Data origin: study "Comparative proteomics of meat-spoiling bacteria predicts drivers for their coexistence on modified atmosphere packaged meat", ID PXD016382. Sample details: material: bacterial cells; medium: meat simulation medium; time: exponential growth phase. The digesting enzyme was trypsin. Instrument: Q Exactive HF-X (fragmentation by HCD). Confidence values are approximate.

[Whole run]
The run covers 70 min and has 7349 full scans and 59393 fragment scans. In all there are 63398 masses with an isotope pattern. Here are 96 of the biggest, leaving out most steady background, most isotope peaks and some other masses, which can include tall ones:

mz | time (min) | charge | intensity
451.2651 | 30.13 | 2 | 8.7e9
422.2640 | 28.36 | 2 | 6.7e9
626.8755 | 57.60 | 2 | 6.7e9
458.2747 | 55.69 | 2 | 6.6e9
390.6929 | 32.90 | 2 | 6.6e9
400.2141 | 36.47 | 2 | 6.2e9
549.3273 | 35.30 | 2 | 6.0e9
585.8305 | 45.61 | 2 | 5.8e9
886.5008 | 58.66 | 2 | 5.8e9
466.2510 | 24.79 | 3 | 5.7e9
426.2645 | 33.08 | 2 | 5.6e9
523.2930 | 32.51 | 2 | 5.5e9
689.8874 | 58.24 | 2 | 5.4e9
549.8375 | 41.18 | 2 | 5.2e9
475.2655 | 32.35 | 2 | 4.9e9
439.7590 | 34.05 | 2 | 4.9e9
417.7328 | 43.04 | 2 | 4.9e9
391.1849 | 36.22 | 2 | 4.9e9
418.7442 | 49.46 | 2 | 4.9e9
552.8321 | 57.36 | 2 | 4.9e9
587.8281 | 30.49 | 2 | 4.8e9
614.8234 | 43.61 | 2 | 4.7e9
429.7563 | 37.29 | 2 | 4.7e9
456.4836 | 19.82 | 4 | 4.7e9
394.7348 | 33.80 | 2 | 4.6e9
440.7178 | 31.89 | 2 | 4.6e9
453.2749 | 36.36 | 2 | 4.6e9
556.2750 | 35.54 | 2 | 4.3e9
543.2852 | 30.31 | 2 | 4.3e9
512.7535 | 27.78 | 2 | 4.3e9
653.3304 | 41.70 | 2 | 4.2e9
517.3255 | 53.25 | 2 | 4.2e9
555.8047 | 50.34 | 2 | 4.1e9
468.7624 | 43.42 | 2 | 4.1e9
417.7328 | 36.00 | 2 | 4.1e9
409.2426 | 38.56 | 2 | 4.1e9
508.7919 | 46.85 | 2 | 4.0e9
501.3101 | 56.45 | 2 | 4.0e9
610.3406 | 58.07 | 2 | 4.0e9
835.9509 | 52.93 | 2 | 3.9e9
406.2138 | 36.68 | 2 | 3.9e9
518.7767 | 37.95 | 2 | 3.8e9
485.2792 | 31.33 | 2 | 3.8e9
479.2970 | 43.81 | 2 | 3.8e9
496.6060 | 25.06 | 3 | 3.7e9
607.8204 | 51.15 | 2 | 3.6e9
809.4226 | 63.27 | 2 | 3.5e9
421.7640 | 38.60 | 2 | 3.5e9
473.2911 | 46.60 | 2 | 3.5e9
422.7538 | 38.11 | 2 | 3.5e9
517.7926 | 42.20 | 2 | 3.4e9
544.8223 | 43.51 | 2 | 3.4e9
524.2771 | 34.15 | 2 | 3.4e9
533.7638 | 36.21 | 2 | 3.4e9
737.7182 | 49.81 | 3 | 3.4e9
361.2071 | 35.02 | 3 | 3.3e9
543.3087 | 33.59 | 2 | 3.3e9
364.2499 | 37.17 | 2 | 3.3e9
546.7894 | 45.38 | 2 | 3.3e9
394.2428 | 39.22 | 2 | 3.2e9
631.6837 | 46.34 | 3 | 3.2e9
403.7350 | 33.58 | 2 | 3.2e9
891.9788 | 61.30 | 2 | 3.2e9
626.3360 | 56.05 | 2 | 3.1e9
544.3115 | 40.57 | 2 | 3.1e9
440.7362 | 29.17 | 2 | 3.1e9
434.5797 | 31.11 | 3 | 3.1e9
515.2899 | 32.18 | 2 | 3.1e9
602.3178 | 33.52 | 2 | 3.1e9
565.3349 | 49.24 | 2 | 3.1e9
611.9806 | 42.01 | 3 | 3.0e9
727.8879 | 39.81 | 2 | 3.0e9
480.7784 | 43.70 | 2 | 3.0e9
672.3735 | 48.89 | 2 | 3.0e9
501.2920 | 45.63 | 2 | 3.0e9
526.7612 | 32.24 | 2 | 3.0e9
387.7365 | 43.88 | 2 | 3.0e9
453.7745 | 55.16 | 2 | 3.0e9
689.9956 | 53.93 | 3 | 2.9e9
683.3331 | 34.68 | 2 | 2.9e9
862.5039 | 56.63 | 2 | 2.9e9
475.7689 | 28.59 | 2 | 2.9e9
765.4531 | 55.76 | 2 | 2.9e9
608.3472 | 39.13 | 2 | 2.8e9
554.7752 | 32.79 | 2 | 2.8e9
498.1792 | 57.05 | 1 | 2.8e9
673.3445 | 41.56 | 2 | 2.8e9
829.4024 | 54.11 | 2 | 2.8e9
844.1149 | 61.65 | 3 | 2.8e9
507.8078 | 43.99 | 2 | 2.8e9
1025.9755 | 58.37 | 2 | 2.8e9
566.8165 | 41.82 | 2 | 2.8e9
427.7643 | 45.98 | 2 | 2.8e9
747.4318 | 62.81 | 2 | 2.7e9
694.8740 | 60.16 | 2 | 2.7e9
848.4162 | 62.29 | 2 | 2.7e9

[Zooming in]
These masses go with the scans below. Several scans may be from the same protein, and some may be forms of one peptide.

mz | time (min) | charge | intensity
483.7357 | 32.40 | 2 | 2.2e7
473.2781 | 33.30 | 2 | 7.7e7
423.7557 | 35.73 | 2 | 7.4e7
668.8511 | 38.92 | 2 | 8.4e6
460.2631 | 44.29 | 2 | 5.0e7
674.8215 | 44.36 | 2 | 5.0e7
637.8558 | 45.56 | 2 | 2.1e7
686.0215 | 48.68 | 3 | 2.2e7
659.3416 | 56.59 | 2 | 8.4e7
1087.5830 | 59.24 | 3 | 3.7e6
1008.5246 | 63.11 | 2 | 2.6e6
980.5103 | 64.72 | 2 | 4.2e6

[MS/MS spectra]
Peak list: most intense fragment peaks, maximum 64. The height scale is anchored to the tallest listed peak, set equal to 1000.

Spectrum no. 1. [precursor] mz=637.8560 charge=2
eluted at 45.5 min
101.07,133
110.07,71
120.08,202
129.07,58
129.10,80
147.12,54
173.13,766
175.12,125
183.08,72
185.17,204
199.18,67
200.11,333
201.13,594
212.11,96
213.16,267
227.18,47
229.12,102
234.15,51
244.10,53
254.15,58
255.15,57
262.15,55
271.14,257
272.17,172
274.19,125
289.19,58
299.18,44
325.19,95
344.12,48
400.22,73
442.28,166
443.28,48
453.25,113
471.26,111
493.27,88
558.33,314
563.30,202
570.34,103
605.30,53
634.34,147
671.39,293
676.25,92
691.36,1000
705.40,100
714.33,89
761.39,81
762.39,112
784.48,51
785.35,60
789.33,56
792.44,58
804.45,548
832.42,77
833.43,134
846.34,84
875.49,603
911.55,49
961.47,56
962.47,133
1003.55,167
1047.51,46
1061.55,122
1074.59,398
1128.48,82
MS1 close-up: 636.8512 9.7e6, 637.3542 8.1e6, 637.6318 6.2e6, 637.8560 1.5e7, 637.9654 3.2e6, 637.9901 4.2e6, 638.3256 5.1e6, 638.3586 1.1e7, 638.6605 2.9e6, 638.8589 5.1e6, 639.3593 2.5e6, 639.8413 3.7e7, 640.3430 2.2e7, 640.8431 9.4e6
Annotation: 175.12 is y1, 262.15 is y2, 563.30 is y5, 634.34 is y6, 691.36 is y7, 804.45 is y8, 875.49 is y9, 1003.55 is y10, 1074.59 is y11, 201.13 is b2, 400.22 is b4, 471.26 is b5, 493.27 is y10-H2O++, 254.15 is b3-H2O, 453.25 is b5-H2O, 173.13 is a2, 129.07 is GA internal, 200.11 is AQ internal, 271.14 is AQA internal, 299.18 is VAQ internal, 101.07 is imm. Q
Putative peptide: TVAQAIGAGMISR, probability 0.99
Probable co-eluting peptide: VLVEAGVSEDVR (2+, m/z 636.85): 213.16 is b2, 274.19 is y2, 605.30 is y5, 761.39 is y7, 832.42 is y8, 961.47 is y9

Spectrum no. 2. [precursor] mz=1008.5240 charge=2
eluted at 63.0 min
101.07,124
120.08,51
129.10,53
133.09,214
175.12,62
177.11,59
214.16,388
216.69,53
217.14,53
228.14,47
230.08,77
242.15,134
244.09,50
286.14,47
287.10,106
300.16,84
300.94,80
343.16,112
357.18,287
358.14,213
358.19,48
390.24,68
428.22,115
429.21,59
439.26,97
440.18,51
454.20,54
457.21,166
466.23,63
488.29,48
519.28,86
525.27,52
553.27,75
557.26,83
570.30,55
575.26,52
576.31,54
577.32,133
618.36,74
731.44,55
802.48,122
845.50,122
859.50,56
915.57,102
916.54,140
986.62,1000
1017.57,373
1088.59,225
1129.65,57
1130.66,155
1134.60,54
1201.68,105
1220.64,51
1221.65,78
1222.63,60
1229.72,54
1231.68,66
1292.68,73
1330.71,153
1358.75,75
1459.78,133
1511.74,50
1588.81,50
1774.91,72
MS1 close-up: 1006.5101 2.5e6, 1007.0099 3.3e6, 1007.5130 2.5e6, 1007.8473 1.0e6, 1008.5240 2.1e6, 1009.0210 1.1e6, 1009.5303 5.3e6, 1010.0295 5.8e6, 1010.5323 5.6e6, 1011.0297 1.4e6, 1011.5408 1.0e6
Annotation: 390.24 is y4, 519.28 is y5, 618.36 is y6, 731.44 is y7, 802.48 is y8, 915.57 is y9, 1129.65 is y11, 1358.75 is y13, 1459.78 is y14, 1588.81 is y15, 1774.91 is y17, 242.15 is b2, 357.18 is b3, 428.22 is b4, 557.26 is b5, 129.10 is y1-H2O, 101.07 is a1, 214.16 is a2, 300.16 is LDA internal
Putative peptide: (cam)-ALDAETNDDVIALVEAATK, probability 0.65

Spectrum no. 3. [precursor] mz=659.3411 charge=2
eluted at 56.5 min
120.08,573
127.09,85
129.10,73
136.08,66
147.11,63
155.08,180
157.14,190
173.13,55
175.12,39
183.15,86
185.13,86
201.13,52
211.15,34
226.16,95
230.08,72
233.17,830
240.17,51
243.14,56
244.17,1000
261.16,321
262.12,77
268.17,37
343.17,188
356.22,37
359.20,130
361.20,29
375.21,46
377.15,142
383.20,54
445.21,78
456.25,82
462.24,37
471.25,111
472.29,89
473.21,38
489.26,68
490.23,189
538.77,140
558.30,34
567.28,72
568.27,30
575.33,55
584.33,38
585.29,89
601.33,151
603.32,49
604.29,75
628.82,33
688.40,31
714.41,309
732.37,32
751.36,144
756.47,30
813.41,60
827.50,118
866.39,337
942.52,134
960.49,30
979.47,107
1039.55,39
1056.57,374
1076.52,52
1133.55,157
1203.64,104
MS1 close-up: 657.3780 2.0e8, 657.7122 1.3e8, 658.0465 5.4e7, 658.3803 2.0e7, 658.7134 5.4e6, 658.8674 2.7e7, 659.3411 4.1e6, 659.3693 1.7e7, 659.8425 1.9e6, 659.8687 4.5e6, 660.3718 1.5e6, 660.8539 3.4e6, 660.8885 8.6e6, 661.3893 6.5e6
Annotation: 175.12 is y1, 361.20 is y2, 489.26 is y3, 604.29 is y4, 751.36 is y5, 866.39 is y6, 979.47 is y7, 1076.52 is y8, 538.77 is y8++, 1133.55 is y9, 567.28 is y9++, 185.13 is b2, 471.25 is y3-H2O, 157.14 is a2, 268.17 is LGP internal, 383.20 is GPID internal, 120.08 is imm. F
Putative peptide: ALGPIDFDQWR, probability 0.99
Probable co-eluting peptide: IFNDILEIDPK (2+, m/z 658.87): 147.11 is y1, 244.17 is y2, 261.16 is b2, 359.20 is y3, 375.21 is b3, 490.23 is b4, 601.33 is y5, 603.32 is b5, 714.41 is y6, 827.50 is y7, 942.52 is y8, 1056.57 is y9, 1203.64 is y10

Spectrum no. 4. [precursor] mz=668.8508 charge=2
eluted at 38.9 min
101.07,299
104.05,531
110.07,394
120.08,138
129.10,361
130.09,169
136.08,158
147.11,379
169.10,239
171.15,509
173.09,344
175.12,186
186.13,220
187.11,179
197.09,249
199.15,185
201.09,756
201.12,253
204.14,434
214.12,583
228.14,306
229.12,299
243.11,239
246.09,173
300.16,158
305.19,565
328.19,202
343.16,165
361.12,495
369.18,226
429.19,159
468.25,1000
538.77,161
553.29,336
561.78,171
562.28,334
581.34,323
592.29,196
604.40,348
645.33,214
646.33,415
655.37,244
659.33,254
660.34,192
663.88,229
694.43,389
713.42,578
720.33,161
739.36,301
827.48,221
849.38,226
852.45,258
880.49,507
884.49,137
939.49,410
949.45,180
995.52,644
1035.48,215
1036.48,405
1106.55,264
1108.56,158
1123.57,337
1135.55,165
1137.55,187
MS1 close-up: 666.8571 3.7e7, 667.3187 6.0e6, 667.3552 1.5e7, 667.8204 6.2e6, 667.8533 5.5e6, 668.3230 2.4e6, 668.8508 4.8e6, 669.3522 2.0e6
Annotation: 147.11 is y1, 204.14 is y2, 305.19 is y3, 468.25 is y4, 581.34 is y5, 694.43 is y6, 880.49 is y8, 995.52 is y9, 1123.57 is y10, 214.12 is b2, 129.10 is y1-H2O, 130.09 is y1-NH3, 187.11 is y2-NH3, 1106.55 is y10-NH3, 553.29 is y10-H2O++, 197.09 is b2-NH3, 186.13 is a2, 300.16 is GEL internal, 101.07 is imm. Q, 136.08 is imm. Y
Putative peptide: VNQDGELIYTGK, probability 0.99

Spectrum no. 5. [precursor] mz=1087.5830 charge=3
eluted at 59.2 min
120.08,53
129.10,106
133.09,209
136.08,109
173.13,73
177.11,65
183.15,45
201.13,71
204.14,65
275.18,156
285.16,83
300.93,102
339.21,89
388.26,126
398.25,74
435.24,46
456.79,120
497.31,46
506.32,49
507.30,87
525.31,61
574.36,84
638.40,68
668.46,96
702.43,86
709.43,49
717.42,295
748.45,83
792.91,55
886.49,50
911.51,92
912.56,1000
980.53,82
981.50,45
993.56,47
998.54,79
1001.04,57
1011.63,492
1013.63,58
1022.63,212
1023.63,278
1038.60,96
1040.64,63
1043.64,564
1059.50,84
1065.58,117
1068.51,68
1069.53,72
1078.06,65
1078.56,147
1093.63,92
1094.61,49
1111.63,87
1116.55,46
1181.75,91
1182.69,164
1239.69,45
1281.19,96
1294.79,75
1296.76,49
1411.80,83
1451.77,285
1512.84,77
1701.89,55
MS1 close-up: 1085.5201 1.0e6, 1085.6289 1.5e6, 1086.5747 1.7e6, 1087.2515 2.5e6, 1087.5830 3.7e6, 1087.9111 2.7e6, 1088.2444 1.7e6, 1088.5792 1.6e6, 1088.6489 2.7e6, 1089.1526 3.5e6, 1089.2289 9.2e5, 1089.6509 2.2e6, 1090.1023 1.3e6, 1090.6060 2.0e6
Annotation: 204.14 is y2, 275.18 is y3, 388.26 is y4, 574.36 is y6, 702.43 is y7, 912.56 is y9, 456.79 is y9++, 1011.63 is y10, 506.32 is y10++, 1181.75 is y12, 1296.76 is y13, 1411.80 is y14, 1512.84 is y15, 435.24 is b4, 748.45 is b7, 911.51 is b8, 998.54 is b9, 1111.63 is b10, 1239.69 is b12, 792.91 is b15++, 1068.51 is b20++, 129.10 is y1-H2O, 497.31 is y10-H2O++, 980.53 is b9-H2O, 1093.63 is b10-H2O, 1451.77 is b14-H2O, 1059.50 is b20-H2O++, 183.15 is a2, 173.13 is TV-CO internal, 201.13 is TV internal, 339.21 is PIQ internal, 525.31 is PIQSV internal, 638.40 is PIQSVI internal, 136.08 is imm. Y
Putative peptide: IPSHLTVYSIAGTEDYTDDGIVPIQSVIAGK selected as M+1, probability 0.99

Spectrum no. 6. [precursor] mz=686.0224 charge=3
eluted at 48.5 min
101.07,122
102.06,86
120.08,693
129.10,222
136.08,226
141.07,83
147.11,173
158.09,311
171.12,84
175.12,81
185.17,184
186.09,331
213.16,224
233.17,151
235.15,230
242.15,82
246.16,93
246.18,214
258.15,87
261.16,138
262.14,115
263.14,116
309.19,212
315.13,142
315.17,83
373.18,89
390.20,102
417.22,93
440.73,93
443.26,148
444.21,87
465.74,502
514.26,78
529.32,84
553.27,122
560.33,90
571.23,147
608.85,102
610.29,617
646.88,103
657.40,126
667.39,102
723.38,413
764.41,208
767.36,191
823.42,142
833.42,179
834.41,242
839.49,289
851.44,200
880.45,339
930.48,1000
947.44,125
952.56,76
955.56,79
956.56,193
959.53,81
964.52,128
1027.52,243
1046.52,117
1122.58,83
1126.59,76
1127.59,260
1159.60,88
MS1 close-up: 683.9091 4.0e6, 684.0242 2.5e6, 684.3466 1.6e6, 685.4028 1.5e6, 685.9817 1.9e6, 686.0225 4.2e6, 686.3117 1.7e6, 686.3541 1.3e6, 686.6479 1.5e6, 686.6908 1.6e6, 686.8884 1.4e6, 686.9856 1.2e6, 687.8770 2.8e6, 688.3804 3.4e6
Annotation: 175.12 is y1, 560.33 is y5, 833.42 is y8, 417.22 is y8++, 930.48 is y9, 465.74 is y9++, 571.23 is b5, 767.36 is b7, 880.45 is b8, 440.73 is b8++, 1027.52 is b9, 514.26 is b9++, 1126.59 is b10, 158.09 is y1-NH3, 315.17 is TVN internal, 102.06 is imm. E, 120.08 is imm. F
Putative peptide: NSHMTPVIFVPGSEATVNR, probability 0.90

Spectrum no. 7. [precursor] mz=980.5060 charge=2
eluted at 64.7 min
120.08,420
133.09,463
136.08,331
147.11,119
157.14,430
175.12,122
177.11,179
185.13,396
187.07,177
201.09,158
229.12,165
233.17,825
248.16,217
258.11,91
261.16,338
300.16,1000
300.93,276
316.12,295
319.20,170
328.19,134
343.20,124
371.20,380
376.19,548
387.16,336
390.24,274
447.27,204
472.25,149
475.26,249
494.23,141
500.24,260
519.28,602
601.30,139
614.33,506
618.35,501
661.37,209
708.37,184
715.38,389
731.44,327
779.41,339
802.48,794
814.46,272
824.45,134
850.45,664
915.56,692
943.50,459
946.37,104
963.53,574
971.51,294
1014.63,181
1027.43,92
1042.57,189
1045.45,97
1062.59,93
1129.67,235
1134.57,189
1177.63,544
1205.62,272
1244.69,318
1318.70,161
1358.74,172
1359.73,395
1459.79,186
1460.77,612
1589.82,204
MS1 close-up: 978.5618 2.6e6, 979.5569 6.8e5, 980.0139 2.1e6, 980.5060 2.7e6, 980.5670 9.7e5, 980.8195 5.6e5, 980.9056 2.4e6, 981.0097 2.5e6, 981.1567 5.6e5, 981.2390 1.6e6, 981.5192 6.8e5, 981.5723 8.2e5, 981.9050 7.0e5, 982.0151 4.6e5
Annotation: 147.11 is y1, 248.16 is y2, 319.20 is y3, 390.24 is y4, 519.28 is y5, 618.35 is y6, 731.44 is y7, 802.48 is y8, 915.56 is y9, 1014.63 is y10, 1129.67 is y11, 1244.69 is y12, 1359.73 is y13, 1460.77 is y14, 1589.82 is y15, 185.13 is b2, 300.16 is b3, 371.20 is b4, 500.24 is b5, 946.37 is b9, 1045.45 is b10, 614.33 is y12-NH3++, 1027.43 is b10-H2O, 157.14 is a2, 343.20 is a4, 472.25 is a5, 971.51 is precursor-H2O++, 187.07 is DA internal, 201.09 is AE internal, 229.12 is LD internal, 316.12 is DAE internal, 328.19 is DVI internal
Putative peptide: ALDAETN(deam)DDVIALVEAATK, probability 0.98

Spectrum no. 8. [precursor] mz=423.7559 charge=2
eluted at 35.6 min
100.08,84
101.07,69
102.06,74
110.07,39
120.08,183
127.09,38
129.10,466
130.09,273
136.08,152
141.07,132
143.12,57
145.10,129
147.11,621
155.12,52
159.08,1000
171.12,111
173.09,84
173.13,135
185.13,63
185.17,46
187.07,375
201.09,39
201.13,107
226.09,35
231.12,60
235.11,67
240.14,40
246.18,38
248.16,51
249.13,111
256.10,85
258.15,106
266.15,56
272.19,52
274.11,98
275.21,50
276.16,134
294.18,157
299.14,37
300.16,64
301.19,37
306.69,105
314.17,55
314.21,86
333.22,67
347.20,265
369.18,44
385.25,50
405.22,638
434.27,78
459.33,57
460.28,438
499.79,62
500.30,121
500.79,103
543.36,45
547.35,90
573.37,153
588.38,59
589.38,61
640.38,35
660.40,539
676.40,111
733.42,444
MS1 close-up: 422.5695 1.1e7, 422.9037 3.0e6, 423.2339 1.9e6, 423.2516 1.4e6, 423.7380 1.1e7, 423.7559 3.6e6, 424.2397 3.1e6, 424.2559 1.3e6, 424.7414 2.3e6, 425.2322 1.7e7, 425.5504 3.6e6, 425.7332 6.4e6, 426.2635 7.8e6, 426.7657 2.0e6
Annotation: 147.11 is y1, 246.18 is y2, 333.22 is y3, 434.27 is y4, 547.35 is y5, 676.40 is y6, 733.42 is y7, 171.12 is b2, 300.16 is b3, 129.10 is y1-H2O, 130.09 is y1-NH3, 143.12 is a2, 102.06 is imm. E
Putative peptide: LGELTSVK, probability 0.99

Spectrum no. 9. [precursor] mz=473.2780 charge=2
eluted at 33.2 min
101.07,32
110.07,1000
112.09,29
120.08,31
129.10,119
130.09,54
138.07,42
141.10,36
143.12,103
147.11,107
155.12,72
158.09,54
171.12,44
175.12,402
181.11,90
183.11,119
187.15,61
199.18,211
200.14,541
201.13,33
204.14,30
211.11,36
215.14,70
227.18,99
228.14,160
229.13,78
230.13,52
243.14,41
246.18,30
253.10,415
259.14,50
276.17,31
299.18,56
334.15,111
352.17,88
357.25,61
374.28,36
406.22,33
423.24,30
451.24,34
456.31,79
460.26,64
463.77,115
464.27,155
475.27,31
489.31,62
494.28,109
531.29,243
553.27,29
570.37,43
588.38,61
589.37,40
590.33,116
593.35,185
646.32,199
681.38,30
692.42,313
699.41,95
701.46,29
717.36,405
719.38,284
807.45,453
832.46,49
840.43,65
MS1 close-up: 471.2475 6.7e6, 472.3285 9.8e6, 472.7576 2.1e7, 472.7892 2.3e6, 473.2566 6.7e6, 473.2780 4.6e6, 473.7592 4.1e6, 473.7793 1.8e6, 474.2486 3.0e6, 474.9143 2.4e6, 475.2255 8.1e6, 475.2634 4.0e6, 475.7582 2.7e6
Annotation: 175.12 is y1, 276.17 is y2, 590.33 is y5, 719.38 is y6, 832.46 is y7, 227.18 is b2, 158.09 is y1-NH3, 259.14 is y2-NH3, 199.18 is a2, 464.27 is precursor-H2O++, 101.07 is imm. Q, 112.09 is imm. R-NH3
Putative peptide: LLESVQTR, probability 0.95
Probable co-eluting peptide: HDVVAFTR (2+, m/z 472.76): 253.10 is b2, 352.17 is b3, 423.24 is y3, 451.24 is b4, 494.28 is y4, 593.35 is y5, 692.42 is y6, 807.45 is y7

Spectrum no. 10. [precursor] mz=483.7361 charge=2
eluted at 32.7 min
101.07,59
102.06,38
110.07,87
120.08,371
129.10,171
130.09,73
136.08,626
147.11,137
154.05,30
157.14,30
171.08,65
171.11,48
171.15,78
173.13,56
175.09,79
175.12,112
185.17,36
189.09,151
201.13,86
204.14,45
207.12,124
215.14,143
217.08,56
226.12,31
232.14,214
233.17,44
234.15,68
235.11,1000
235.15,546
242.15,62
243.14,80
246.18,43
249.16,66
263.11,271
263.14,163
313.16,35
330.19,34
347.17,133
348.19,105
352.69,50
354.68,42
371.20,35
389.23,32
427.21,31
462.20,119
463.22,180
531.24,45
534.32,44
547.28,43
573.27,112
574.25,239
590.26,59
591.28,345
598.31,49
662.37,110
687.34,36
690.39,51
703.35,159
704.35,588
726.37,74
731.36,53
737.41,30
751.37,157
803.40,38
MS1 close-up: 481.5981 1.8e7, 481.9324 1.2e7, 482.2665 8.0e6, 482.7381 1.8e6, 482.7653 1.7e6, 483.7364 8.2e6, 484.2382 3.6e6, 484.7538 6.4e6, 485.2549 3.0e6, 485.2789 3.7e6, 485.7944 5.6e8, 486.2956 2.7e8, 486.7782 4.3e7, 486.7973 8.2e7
Annotation: 147.11 is y1, 234.15 is y2, 348.19 is y3, 463.22 is y4, 591.28 is y5, 352.69 is y6++, 263.11 is b2, 129.10 is y1-H2O, 130.09 is y1-NH3, 330.19 is y3-H2O, 573.27 is y5-H2O, 574.25 is y5-NH3, 687.34 is y6-NH3, 235.11 is a2, 242.15 is IQ internal, 389.23 is FIQ internal, 101.07 is imm. Q, 120.08 is imm. F
Putative peptide: DFIQDNSK, probability 0.99

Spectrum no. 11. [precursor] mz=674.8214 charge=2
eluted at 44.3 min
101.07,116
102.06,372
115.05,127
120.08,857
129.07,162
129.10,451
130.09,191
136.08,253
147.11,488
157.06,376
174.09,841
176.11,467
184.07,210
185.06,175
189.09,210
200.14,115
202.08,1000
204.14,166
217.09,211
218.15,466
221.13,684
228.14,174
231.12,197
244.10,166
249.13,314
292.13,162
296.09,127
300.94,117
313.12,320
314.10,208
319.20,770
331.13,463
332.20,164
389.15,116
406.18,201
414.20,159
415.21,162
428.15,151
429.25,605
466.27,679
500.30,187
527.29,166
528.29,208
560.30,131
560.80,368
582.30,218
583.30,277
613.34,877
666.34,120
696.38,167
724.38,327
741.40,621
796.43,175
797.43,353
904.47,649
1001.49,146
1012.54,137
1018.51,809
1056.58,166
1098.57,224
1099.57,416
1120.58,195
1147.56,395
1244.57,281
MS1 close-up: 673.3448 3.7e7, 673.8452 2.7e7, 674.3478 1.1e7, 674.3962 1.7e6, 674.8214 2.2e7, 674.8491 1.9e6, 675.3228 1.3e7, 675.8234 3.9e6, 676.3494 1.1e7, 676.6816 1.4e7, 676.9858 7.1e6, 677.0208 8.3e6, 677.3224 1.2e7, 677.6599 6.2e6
Annotation: 147.11 is y1, 218.15 is y2, 319.20 is y3, 466.27 is y4, 613.34 is y5, 741.40 is y6, 904.47 is y7, 1018.51 is y8, 1147.56 is y9, 202.08 is b2, 331.13 is b3, 129.10 is y1-H2O, 130.09 is y1-NH3, 200.14 is y2-H2O, 724.38 is y6-NH3, 1001.49 is y8-NH3, 184.07 is b2-H2O, 185.06 is b2-NH3, 313.12 is b3-H2O, 314.10 is b3-NH3, 428.15 is b4-NH3, 174.09 is a2, 189.09 is SE-CO internal, 217.09 is SE internal, 221.13 is FT-CO internal, 231.12 is FT-H2O internal, 244.10 is EN internal, 249.13 is FT internal, 292.13 is YQ internal, 406.18 is NYQ internal, 101.07 is imm. Q, 102.06 is imm. E, 120.08 is imm. F, 136.08 is imm. Y
Putative peptide: NSENYQFFTAK, probability 0.99

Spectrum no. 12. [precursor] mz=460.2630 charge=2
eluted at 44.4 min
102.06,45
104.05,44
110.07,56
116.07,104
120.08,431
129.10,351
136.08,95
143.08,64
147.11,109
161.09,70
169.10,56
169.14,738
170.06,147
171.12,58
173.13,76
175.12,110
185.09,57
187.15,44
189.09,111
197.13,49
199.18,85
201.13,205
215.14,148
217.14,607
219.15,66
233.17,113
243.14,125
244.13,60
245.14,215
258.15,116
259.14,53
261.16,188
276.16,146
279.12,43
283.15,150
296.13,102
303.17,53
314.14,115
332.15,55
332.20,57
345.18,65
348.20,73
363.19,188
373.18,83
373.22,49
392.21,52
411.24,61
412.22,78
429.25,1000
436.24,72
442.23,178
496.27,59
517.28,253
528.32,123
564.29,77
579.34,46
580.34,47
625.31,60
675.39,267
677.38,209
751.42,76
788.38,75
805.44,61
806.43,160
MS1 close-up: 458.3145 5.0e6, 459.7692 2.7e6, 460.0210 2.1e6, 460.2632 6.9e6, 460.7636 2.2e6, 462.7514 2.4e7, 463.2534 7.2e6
Annotation: 147.11 is y1, 261.16 is y2, 332.20 is y3, 429.25 is y4, 528.32 is y5, 675.39 is y6, 806.43 is y7, 245.14 is b2, 392.21 is b3, 129.10 is y1-H2O, 244.13 is y2-NH3, 411.24 is y4-H2O, 412.22 is y4-NH3, 217.14 is a2, 283.15 is PAN internal, 104.05 is imm. M, 120.08 is imm. F
Putative peptide: LMFVPANK, probability 0.99

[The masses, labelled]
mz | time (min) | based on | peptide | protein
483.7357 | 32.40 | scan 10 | DFIQDNSK | Alpha/beta hydrolase superfamily protein (A0ABP2B321)
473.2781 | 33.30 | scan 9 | LLESVQTR | Uncharacterized protein (A0A9Q3SXK3)
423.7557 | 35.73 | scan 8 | LGELTSVK | Uncharacterized protein (A0A9Q3SXK3)
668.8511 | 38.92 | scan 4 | VNQDGELIYTGK | Alpha/beta hydrolase superfamily protein (A0ABP2B321)
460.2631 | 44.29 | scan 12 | LMFVPANK | Uncharacterized protein (A0A9Q3SXK3)
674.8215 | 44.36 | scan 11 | NSENYQFFTAK | Uncharacterized protein (A0A9Q3SXK3)
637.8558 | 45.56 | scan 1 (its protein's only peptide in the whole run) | TVAQAIGAGMISR | Na+/H+ antiporter (A0ABM9V7Y2) (rests on one peptide)
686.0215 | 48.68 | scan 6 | NSHMTPVIFVPGSEATVNR | Alpha/beta hydrolase superfamily protein (A0ABP2B321)
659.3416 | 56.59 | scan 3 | ALGPIDFDQWR | Uncharacterized protein (A0A9Q3SXK3)
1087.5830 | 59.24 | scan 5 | IPSHLTVYSIAGTEDYTDDGIVPIQSVIAGK selected as M+1 | Alpha/beta hydrolase superfamily protein (A0ABP2B321)
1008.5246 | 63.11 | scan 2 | (cam)-ALDAETNDDVIALVEAATK (uncertain) | ptsP, if the peptide is right
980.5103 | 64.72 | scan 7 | ALDAETN(deam)DDVIALVEAATK | ptsP

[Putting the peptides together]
- Scans 3, 8, 9, 11 and 12: 5 peptides of Uncharacterized protein (C122C_1014, A0A9Q3SXK3). These scans cover residues 23-33, 52-70, 97-104 and 108-115 of its 122 residues.
- Scans 4, 5, 6 and 10: 4 peptides of Alpha/beta hydrolase superfamily protein (C122C_0449, A0ABP2B321). These scans cover residues 41-59, 81-92 and 192-230 of its 279 residues.